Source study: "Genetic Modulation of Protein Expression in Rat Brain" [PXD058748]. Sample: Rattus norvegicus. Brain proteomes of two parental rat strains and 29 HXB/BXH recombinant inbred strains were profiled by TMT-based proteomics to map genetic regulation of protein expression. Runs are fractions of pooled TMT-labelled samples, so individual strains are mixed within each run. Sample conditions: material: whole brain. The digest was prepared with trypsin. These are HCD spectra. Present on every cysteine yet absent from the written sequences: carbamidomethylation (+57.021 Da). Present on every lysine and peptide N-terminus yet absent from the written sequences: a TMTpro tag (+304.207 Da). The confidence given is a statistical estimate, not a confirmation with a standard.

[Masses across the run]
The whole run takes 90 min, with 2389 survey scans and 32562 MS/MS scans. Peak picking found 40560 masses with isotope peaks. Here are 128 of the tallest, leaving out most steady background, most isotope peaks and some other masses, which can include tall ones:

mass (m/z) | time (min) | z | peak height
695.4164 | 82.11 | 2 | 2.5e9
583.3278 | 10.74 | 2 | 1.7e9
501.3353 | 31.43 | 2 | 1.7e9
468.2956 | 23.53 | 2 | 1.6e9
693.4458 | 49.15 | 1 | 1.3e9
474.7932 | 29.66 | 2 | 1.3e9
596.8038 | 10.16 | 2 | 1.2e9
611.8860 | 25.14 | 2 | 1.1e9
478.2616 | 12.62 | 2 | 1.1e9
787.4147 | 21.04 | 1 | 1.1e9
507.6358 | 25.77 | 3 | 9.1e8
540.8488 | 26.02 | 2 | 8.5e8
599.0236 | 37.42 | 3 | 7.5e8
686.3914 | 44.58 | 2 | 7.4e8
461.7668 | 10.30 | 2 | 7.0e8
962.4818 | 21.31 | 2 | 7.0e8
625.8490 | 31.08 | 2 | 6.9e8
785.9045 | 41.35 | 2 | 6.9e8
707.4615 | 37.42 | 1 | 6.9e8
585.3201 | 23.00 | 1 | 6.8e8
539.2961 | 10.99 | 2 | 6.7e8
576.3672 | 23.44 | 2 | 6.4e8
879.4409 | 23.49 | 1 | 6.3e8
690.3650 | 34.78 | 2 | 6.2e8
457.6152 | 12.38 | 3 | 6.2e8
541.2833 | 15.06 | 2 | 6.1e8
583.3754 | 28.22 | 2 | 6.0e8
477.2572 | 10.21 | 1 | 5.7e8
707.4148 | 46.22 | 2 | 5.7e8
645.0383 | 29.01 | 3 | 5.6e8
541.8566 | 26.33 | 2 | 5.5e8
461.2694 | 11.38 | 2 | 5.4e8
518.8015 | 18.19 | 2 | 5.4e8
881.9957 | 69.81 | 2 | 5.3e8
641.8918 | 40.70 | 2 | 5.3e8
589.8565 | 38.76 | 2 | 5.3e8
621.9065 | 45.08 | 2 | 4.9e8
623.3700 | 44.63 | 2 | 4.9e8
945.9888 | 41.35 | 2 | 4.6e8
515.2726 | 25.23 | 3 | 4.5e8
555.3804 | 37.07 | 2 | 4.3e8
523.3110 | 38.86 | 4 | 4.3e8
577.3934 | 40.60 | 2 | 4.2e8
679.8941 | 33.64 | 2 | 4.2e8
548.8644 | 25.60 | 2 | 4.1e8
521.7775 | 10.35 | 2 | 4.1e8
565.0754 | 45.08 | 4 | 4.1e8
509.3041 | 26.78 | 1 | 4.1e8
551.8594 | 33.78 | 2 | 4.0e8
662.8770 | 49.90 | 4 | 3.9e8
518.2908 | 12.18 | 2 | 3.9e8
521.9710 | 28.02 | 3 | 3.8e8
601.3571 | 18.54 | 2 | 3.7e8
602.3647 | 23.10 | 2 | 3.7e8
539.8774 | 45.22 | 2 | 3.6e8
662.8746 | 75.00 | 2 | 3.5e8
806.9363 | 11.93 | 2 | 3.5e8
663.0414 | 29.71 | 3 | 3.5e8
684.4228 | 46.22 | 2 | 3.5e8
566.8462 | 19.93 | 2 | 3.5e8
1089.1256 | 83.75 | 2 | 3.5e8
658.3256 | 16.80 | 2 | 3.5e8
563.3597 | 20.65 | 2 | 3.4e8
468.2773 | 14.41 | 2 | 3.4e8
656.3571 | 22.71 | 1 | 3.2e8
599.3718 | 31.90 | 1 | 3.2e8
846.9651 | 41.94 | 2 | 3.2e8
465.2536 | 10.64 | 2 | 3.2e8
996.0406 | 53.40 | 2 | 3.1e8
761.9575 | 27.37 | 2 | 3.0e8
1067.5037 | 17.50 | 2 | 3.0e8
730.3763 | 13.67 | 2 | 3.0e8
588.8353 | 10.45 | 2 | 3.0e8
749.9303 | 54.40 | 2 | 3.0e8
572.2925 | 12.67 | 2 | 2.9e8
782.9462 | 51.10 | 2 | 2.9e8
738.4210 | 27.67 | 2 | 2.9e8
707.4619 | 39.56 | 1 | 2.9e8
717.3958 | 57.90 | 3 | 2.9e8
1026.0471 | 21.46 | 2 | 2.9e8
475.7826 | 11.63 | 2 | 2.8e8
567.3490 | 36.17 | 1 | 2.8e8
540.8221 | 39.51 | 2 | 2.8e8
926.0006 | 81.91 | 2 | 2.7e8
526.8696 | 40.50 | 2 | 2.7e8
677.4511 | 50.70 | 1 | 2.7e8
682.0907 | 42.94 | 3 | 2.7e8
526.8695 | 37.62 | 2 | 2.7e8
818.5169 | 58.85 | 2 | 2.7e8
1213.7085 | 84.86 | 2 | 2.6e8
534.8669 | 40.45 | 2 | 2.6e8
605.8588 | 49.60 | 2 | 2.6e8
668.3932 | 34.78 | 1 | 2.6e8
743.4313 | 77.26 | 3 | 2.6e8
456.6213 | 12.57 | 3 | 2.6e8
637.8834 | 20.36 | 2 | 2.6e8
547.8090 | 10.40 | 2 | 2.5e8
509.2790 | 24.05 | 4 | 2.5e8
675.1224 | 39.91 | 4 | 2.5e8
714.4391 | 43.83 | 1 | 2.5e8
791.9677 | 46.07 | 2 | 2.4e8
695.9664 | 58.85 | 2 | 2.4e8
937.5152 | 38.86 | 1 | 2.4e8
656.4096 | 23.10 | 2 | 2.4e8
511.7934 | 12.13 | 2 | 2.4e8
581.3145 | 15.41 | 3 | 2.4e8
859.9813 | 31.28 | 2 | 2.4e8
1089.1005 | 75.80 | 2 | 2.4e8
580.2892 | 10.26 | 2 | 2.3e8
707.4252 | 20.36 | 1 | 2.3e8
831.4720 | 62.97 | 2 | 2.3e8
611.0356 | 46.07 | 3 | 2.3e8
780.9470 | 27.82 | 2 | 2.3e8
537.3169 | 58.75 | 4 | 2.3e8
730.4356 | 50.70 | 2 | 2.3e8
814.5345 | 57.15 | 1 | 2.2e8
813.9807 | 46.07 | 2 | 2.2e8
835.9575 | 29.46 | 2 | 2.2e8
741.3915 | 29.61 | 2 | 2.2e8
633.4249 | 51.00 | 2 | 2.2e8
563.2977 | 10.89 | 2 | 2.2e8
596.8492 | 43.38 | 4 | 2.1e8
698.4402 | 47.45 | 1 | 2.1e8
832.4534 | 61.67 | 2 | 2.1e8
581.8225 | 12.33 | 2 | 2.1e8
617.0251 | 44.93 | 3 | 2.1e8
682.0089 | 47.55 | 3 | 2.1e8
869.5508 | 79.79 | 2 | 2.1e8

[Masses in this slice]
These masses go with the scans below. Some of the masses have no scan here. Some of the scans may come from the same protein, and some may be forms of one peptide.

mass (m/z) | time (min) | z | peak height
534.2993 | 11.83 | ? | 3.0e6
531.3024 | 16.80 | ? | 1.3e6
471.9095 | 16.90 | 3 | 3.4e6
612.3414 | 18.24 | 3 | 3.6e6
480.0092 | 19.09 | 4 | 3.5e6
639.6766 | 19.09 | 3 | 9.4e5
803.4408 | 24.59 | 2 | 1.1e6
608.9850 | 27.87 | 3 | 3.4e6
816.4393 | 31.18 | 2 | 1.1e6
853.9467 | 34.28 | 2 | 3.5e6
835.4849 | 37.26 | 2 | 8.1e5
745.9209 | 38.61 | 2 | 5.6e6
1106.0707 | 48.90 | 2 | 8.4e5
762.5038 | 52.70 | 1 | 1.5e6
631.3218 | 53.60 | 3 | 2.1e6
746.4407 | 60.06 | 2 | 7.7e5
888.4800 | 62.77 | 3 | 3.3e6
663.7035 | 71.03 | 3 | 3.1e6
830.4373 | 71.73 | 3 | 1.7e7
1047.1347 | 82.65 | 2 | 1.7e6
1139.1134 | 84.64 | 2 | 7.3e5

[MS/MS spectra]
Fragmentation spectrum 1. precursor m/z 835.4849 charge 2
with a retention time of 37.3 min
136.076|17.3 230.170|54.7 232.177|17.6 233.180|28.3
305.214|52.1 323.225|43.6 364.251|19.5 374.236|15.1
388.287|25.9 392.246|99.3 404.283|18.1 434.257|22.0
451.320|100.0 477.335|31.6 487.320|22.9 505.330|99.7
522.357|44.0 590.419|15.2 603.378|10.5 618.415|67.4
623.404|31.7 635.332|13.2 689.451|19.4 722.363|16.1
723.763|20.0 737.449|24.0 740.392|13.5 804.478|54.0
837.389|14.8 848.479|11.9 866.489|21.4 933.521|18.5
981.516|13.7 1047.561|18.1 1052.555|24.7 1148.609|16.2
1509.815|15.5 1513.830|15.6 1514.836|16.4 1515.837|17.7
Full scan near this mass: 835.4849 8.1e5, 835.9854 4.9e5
Peaks accounted for: y1 451.320 | y2 522.357 | y3 623.404 | y4 737.449 | y5 866.489 | y6 981.516 | y7 1052.555 | b1 392.246 | b2 505.330 | b3 618.415 | b4 689.451 | b5 804.478 | b6 933.521 | b7 1047.561 | b8 1148.609 | y5-18 848.479 | b2-18 487.320 | a1 364.251 | a2 477.335 | a3 590.419 | cleaved tag 305.214
Best match: SLIADENTAK
Confidence: 99%
Not ruled out: none close
Protein: RNA uridylyltransferase (Tut4, A0A8I6GFX3)

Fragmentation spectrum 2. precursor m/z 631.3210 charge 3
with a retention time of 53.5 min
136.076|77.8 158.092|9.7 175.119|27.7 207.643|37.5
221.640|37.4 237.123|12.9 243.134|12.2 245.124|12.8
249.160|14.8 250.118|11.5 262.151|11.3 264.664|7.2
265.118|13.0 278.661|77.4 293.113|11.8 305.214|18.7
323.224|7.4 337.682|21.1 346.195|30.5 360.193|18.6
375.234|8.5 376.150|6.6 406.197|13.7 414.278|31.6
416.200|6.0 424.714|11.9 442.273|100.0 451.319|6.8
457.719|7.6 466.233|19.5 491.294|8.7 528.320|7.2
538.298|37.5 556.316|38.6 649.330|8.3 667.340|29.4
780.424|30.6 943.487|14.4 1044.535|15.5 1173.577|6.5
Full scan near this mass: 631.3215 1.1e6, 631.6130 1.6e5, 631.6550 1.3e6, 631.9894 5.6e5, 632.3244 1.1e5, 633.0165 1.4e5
Peaks accounted for: y1 175.119 | y2 262.151 | y3 375.234 | y4 538.298 | y5 667.340 | y6 780.424 | y7 943.487 | y8 1044.535 | y9 1173.577 | b1 442.273 | b1^2 221.640 | b2 556.316 | b2^2 278.661 | b3^2 360.193 | b4^2 424.714 | y1-17 158.092 | y2-17 245.124 | y5-18 649.330 | b4-17^2 416.200 | b5-18^2 466.233 | a1 414.278 | a2 528.320 | internal TY-28 237.123 | internal LE 243.134 | internal TY 265.118 | internal YE 293.113 | internal YLE 406.197 | imm. Y 136.076 | cleaved tag 305.214
Best match: HNYETYLEYISR
Confidence: 99%
Not ruled out: none close
Protein: Membrane-associated guanylate kinase, WW and PDZ domain-containing protein 2 (Magi2, O88382)

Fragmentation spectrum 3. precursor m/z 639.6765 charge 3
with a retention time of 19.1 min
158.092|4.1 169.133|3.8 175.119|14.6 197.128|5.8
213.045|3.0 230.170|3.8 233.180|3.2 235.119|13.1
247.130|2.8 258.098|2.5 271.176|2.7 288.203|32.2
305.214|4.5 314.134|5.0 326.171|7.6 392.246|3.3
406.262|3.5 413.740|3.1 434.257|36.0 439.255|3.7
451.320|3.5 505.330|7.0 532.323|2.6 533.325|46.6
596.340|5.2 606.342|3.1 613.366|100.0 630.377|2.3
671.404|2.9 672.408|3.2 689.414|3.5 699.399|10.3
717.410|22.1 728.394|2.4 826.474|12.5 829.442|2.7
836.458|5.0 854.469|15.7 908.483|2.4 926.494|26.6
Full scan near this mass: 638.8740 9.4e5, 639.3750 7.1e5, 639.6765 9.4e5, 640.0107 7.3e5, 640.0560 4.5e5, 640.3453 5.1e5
Peaks accounted for: y1 175.119 | y2 288.203 | y5 613.366 | y6 728.394 | y7 829.442 | y8 926.494 | b1 434.257 | b2 533.325 | b3 630.377 | b4 717.410 | b5 854.469 | y1-17 158.092 | y2-17 271.176 | y5-17 596.340 | y8-18 908.483 | b4-18 699.399 | b5-18 836.458 | a1 406.262 | a2 505.330 | a4 689.414 | a5 826.474 | internal VP-28 169.133 | internal VP 197.128 | internal HP 235.119 | internal PTD 314.134 | internal PVE 326.171 | internal PVEL 439.255 | cleaved tag 305.214
Best match: EVPSHHPTDPVELR
Confidence: 99%
Not ruled out: none close
Protein: protein-tyrosine-phosphatase (Ptprd, A0ABK0LD14)

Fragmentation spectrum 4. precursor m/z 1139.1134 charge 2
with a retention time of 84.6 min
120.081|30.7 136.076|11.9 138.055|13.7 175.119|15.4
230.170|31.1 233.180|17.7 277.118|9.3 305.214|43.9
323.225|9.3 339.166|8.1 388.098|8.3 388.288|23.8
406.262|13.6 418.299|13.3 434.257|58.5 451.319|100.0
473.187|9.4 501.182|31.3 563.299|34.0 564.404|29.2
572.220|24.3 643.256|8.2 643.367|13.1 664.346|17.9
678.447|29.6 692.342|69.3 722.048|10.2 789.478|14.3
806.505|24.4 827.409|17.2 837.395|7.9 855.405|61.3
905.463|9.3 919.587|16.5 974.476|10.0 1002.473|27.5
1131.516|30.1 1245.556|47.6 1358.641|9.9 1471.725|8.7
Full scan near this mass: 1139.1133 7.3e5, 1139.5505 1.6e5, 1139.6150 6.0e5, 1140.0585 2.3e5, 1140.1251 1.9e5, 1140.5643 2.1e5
Peaks accounted for: y1 451.319 | y2 564.404 | y3 678.447 | y4 806.505 | y5 919.587 | b1 434.257 | b2 563.299 | b3 692.342 | b4 855.405 | b5 1002.473 | b6 1131.516 | b7 1245.556 | b8 1358.641 | b9 1471.725 | y4-17 789.478 | b4-18 837.395 | a1 406.262 | a3 664.346 | a4 827.409 | a5 974.476 | internal FE 277.118 | imm. F 120.081 | imm. Y 136.076 | cleaved tag 305.214
Best match: EEEYFENIIQNLK
Confidence: 99%
Not ruled out: none close
Protein: Neprilysin (Mme, P07861)

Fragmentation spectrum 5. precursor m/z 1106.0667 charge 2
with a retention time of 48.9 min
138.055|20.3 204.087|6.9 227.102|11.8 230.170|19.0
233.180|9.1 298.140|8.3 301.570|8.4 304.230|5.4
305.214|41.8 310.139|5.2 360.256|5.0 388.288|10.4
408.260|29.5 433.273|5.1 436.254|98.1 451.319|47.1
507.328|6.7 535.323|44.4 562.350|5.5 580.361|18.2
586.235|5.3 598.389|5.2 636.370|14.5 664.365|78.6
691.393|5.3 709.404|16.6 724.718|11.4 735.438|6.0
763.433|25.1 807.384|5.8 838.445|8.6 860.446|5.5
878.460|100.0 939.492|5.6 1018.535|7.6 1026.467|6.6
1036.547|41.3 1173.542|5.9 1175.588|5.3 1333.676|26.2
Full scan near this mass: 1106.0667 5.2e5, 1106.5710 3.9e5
Peaks accounted for: y1 451.319 | y2 580.361 | y3 709.404 | y4 838.445 | y5 939.492 | y6 1036.547 | y9 1333.676 | b1 436.254 | b2 535.323 | b3 664.365 | b4 763.433 | b5 878.460 | b8 1175.588 | y2-18 562.350 | y3-18 691.393 | y6-18 1018.535 | b5-18 860.446 | a1 408.260 | a2 507.328 | a3 636.370 | a4 735.438 | internal PE 227.102 | internal PEA 298.140 | internal PTEEE 586.235 | cleaved tag 305.214
Best match: MVEVDPEAPTEEEK
Confidence: 99%
Not ruled out: none close
Protein: Inositol-trisphosphate 3-kinase B (Itpkb, P42335)

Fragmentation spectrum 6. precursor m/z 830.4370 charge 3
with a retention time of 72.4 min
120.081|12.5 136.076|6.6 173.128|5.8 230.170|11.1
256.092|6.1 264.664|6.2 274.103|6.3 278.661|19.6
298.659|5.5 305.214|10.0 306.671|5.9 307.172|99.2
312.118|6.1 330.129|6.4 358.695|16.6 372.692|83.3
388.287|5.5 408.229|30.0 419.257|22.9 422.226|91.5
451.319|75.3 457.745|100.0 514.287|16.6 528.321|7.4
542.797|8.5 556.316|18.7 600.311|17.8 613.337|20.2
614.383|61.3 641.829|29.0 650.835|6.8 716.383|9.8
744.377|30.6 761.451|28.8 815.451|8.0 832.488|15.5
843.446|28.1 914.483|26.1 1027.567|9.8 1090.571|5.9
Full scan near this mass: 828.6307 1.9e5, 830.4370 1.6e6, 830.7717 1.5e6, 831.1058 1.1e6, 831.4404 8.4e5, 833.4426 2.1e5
Peaks accounted for: y1 451.319 | y2 614.383 | y3 761.451 | y4 832.488 | y6 1090.571 | b1 419.257 | b2 556.316 | b2^2 278.661 | b3 613.337 | b3^2 307.172 | b4 744.377 | b4^2 372.692 | b5 843.446 | b5^2 422.226 | b6 914.483 | b6^2 457.745 | b7 1027.567 | b7^2 514.287 | b8^2 542.797 | b9^2 600.311 | b10^2 650.835 | b3-17^2 298.659 | b10-18^2 641.829 | a2 528.321 | a4 716.383 | a5 815.451 | internal GDT-18 256.092 | internal GDT 274.103 | internal EEA-18 312.118 | internal EEA 330.129 | imm. F 120.081 | imm. Y 136.076 | cleaved tag 305.214
Best match: NHGMVALGDTVEEAFYK
Confidence: 99%
Not ruled out: none close
Protein: Adducin 2 (Add2, F8WFS9)

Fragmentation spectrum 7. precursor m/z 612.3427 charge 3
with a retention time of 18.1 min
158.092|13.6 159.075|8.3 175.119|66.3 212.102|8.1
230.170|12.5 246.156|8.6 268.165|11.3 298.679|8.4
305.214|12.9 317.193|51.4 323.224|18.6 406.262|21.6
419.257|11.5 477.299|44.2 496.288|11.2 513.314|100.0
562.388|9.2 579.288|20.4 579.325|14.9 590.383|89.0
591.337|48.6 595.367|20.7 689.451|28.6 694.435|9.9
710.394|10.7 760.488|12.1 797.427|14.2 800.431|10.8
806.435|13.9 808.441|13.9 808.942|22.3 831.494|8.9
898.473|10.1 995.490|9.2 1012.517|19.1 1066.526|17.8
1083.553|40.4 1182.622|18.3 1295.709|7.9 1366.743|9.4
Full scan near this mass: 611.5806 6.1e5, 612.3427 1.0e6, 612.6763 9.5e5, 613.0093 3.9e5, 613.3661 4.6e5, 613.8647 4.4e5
Peaks accounted for: y1 175.119 | y5 595.367 | y6 694.435 | y7 831.494 | b1 419.257 | b2 579.288 | y1-17 158.092 | cleaved tag 305.214
Best match: NCPTVQHVLVAHR
Confidence: 90%
Not ruled out: none close
Protein: Acetyl-coenzyme A synthetase (Acss1, D3ZZN3)

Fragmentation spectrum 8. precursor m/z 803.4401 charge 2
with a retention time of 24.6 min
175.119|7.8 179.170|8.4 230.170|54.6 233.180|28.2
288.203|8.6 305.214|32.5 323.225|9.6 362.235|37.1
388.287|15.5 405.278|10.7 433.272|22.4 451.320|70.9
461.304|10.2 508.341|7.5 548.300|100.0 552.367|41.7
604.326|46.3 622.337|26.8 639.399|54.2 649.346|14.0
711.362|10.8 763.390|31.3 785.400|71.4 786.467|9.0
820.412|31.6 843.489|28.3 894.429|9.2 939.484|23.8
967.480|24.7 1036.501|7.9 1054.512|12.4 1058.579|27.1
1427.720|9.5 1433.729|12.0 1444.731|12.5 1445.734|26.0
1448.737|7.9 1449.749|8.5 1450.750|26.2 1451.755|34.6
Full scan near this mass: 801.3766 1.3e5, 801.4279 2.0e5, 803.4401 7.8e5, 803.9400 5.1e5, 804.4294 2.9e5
Peaks accounted for: y1 451.320 | y2 552.367 | y3 639.399 | y4 786.467 | y5 843.489 | y7 1058.579 | b1 362.235 | b2 433.272 | b3 548.300 | b4 649.346 | b5 763.390 | b6 820.412 | b7 967.480 | b8 1054.512 | b8-18 1036.501 | a2 405.278 | a7 939.484 | cleaved tag 305.214
Best match: GADTNGFSTK
Confidence: 99%
Not ruled out: none close
Protein: UPF0729 protein C18orf32 homolog (B1WC88)

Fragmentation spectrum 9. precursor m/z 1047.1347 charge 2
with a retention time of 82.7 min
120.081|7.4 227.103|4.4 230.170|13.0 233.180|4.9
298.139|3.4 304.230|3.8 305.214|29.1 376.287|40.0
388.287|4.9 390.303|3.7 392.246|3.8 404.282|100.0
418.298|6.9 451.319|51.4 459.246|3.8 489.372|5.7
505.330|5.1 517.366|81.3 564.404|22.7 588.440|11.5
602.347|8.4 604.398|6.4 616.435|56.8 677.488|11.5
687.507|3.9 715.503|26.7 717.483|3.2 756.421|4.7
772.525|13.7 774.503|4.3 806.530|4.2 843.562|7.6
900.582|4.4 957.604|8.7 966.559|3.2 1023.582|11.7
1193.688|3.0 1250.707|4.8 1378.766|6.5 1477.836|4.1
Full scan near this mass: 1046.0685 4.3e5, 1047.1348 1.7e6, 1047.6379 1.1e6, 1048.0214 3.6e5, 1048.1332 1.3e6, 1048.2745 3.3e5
Peaks accounted for: y1 451.319 | y2 564.404 | y3 677.488 | y4 806.530 | y5 966.559 | y6 1023.582 | y8 1193.688 | y9 1250.707 | y11 1378.766 | y12 1477.836 | b1 404.282 | b2 517.366 | b3 616.435 | b4 715.503 | b5 772.525 | b6 843.562 | b7 900.582 | b8 957.604 | a1 376.287 | a2 489.372 | a3 588.440 | a4 687.507 | cleaved tag 305.214
Best match: VLVVGAGGIGCELLK
Confidence: 99%
Not ruled out: none close
Protein: SUMO-activating enzyme subunit 2 (Uba2, B1WC32)

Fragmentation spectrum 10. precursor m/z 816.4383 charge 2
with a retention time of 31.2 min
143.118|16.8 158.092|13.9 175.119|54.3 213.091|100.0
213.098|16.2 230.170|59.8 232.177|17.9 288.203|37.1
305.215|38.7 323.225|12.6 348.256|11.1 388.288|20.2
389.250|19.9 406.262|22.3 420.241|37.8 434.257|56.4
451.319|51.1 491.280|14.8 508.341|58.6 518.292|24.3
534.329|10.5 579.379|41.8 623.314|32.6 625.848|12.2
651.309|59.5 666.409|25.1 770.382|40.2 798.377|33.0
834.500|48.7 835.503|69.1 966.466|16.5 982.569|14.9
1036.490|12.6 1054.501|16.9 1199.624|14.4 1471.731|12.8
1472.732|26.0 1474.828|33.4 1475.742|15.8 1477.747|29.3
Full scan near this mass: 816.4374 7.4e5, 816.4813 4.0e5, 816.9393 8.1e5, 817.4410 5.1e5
Peaks accounted for: y1 451.319 | y2 508.341 | y3 579.379 | y4 666.409 | y6 834.500 | b1 434.257 | b2 491.280 | b3 651.309 | b4 798.377 | b6 966.466 | a1 406.262 | a3 623.314 | a4 770.382 | cleaved tag 305.215
Best match: EGCFPASAGK
Confidence: 99%
Not ruled out: none close
Protein: Reelin (Reln, P58751)

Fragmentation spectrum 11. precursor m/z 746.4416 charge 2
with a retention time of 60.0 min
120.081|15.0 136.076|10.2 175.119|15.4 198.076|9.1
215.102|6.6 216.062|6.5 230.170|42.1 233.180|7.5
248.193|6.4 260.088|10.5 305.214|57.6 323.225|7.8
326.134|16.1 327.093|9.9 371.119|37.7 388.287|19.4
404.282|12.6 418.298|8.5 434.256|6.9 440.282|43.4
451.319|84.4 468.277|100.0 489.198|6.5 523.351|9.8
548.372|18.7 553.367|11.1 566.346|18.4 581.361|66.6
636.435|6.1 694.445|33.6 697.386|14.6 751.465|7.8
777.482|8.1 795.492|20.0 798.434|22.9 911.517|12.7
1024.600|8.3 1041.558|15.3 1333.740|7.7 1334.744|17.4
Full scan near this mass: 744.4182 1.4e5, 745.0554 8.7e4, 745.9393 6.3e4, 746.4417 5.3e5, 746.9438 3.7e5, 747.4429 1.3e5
Peaks accounted for: y1 451.319 | y2 566.346 | y3 697.386 | y4 798.434 | y5 911.517 | y6 1024.600 | b1 468.277 | b2 581.361 | b3 694.445 | b4 795.492 | b6 1041.558 | b4-18 777.482 | a1 440.282 | a2 553.367 | imm. Y 136.076 | cleaved tag 305.214
Best match: YLLTMDK
Confidence: 95%
Not ruled out: none close
Protein: SUMO-activating enzyme subunit 2 (Uba2, B1WC32)

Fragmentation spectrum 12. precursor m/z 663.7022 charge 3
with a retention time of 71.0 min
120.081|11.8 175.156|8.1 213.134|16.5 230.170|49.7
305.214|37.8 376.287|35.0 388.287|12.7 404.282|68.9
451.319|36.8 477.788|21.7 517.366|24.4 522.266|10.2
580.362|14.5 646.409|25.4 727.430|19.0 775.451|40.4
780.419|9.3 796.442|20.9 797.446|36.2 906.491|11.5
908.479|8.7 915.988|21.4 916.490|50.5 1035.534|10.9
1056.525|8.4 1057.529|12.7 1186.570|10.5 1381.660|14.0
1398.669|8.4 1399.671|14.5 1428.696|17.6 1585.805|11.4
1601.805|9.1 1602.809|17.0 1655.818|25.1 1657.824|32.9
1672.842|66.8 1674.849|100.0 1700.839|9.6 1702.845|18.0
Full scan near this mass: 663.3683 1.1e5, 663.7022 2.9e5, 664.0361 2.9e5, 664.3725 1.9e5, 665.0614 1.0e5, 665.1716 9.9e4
Peaks accounted for: y1 451.319 | y2 580.362 | y3 727.430 | y5^2 477.788 | b1 404.282 | b2 517.366 | b3 646.409 | b4 775.451 | b5 906.491 | b6 1035.534 | a1 376.287 | imm. F 120.081 | cleaved tag 305.214
Best match: VLEEMEARFEK
Confidence: 99%
Not ruled out: none close
Protein: Protein lin-7 homolog A (Lin7a, Q9Z250) (or a close relative)

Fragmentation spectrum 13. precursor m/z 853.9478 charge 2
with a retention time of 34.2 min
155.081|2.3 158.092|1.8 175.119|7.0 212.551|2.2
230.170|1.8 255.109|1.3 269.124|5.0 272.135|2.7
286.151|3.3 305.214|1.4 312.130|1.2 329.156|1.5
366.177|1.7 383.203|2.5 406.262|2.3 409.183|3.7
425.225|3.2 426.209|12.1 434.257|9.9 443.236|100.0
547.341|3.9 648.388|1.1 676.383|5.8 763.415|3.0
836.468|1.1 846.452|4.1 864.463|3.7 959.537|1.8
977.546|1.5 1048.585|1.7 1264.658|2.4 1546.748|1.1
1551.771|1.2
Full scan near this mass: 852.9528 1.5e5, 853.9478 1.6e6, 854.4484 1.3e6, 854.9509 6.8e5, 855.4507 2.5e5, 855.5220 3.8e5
Peaks accounted for: y1 175.119 | y4 443.236 | b1 434.257 | b2 547.341 | b3 676.383 | b4 763.415 | b5 864.463 | b6 977.546 | b7 1048.585 | b9 1264.658 | y1-17 158.092 | y2-17 272.135 | y3-17 329.156 | y4-18 425.225 | y4-17 426.209 | b5-18 846.452 | b6-18 959.537 | a1 406.262 | a3 648.388 | a5 836.468 | internal PG 155.081 | internal PGN 269.124 | cleaved tag 305.214
Best match: ELESTIATDPGNR
Confidence: 99%
Not ruled out: none close
Protein: D-glutamate cyclase, mitochondrial (Dglucy, D4A9W3)

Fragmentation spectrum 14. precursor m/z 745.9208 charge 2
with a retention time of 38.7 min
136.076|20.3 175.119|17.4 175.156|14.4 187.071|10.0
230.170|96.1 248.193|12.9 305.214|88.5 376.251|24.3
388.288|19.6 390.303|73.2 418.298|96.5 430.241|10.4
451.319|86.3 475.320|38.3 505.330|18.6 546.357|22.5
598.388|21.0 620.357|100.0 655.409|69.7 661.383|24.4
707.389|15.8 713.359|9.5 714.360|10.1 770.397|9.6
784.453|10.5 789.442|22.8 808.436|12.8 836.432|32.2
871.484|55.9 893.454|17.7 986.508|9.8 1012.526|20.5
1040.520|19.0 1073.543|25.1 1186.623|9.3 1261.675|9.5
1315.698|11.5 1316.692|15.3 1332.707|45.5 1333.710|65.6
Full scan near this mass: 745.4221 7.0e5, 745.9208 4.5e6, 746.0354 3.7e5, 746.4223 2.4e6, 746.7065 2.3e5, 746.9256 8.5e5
Peaks accounted for: y1 451.319 | y2 598.388 | y3 655.409 | y4 784.453 | y5 871.484 | y6 986.508 | y7 1073.543 | b1 418.298 | b2 505.330 | b3 620.357 | b4 707.389 | b5 836.432 | b6 893.454 | b7 1040.520 | a1 390.303 | a5 808.436 | a7 1012.526 | internal EG 187.071 | cleaved tag 305.214
Best match: ISDSEGFK
Confidence: 99%
Not ruled out: none close
Protein: Splicing factor proline and glutamine rich (Sfpq, A0ABZ3NND6)

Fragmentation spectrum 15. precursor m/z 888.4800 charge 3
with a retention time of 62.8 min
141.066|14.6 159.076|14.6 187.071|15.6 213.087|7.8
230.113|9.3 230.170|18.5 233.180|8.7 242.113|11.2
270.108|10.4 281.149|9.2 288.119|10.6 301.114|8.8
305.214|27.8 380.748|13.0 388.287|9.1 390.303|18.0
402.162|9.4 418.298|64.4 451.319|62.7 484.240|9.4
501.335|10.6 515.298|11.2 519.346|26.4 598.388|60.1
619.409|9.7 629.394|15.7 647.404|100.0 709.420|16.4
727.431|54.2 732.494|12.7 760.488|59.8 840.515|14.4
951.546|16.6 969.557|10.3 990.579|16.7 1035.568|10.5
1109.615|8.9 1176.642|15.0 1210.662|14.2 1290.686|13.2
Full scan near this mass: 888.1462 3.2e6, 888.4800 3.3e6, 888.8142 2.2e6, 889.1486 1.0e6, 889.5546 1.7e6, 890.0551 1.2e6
Peaks accounted for: y1 451.319 | y2 598.388 | y3 727.431 | y4 840.515 | y5 969.557 | b1 418.298 | b2 519.346 | b3 647.404 | b4 760.488 | b6 990.579 | b8 1176.642 | b9 1290.686 | y3-18 709.420 | y5-18 951.546 | y7-64 1109.615 | y8-64 1210.662 | b2-18 501.335 | b3-18 629.394 | a1 390.303 | a3 619.409 | a4 732.494 | internal TG-18 141.066 | internal TG 159.076 | internal GE 187.071 | internal TQ 230.113 | internal ETG-18 270.108 | internal ETG 288.119 | internal GEN 301.114 | internal TGEN 402.162 | cleaved tag 305.214
Best match: LTQIETGENVTGM(ox)ELEFK
Confidence: 90%
Not ruled out: none close
Protein: protein-tyrosine-phosphatase (Ptprd, A0ABK0LD14)

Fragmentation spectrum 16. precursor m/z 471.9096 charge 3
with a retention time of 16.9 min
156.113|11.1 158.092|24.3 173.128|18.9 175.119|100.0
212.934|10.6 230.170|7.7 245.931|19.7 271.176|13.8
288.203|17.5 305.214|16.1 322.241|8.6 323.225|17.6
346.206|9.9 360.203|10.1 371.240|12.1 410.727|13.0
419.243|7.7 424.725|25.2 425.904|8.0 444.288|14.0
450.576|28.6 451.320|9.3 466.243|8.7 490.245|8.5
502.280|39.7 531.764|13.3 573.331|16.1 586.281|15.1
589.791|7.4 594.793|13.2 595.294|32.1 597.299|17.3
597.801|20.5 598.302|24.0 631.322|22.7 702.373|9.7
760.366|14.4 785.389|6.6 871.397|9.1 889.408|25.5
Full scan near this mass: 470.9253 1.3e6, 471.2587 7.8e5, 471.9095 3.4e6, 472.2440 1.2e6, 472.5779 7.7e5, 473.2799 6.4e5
Peaks accounted for: y1 175.119 | y2 288.203 | y3 419.243 | b3^2 360.203 | b4^2 424.725 | y1-17 158.092 | y2-17 271.176 | y4-64 502.280 | y5-64 631.322 | y6-64 760.366 | y7-64 889.408 | b2-17 573.331 | b3-17 702.373 | p-64^3 450.576 | cleaved tag 305.214
Best match: REEEM(ox)MIR
Confidence: 80%
Not ruled out: REEEMM(ox)IR - 20%
Positional isomers that this scan does not fully resolve.
Protein: Splicing factor proline and glutamine rich (Sfpq, A0ABZ3NND6)

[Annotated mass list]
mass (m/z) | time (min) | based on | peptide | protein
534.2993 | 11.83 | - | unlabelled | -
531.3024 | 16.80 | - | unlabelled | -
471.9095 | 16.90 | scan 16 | REEEM(ox)MIR (site uncertain) | Sfpq
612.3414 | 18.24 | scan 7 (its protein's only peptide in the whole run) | NCPTVQHVLVAHR | Acss1 (rests on one peptide)
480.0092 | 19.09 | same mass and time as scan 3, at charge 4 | EVPSHHPTDPVELR | Ptprd
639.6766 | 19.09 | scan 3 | EVPSHHPTDPVELR | Ptprd
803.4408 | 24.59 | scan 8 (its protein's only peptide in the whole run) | GADTNGFSTK | UPF0729 protein C18orf32 homolog (B1WC88) (rests on one peptide)
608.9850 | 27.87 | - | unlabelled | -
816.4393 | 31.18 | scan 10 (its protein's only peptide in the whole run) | EGCFPASAGK | Reln (rests on one peptide)
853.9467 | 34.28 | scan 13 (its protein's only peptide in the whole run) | ELESTIATDPGNR | Dglucy (rests on one peptide)
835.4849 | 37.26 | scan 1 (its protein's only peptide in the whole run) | SLIADENTAK | Tut4 (rests on one peptide)
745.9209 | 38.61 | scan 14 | ISDSEGFK | Sfpq
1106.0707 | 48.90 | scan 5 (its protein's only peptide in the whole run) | MVEVDPEAPTEEEK | Itpkb (rests on one peptide)
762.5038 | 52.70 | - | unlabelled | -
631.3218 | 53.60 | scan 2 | HNYETYLEYISR | Magi2
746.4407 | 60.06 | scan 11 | YLLTMDK | Uba2
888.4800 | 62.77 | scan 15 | LTQIETGENVTGM(ox)ELEFK | Ptprd
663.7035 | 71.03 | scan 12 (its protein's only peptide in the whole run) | VLEEMEARFEK | Lin7a (or a close relative) (rests on one peptide)
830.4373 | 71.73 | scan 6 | NHGMVALGDTVEEAFYK | Add2
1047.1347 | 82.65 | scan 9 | VLVVGAGGIGCELLK | Uba2
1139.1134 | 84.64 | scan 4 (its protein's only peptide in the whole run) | EEEYFENIIQNLK | Mme (rests on one peptide)

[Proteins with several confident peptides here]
- Scans 3 and 15: 2 peptides of protein-tyrosine-phosphatase (Ptprd, A0ABK0LD14). These scans cover residues 1312-1325 and 1649-1666 of its 1929 residues.
- Scans 9 and 11: 2 peptides of SUMO-activating enzyme subunit 2 (Uba2, B1WC32). These scans cover residues 20-34 and 265-271 of its 639 residues.
- Scans 14 and 16: 2 peptides of Splicing factor proline and glutamine rich (Sfpq, A0ABZ3NND6). These scans cover residues 285-292 and 587-594 of its 720 residues.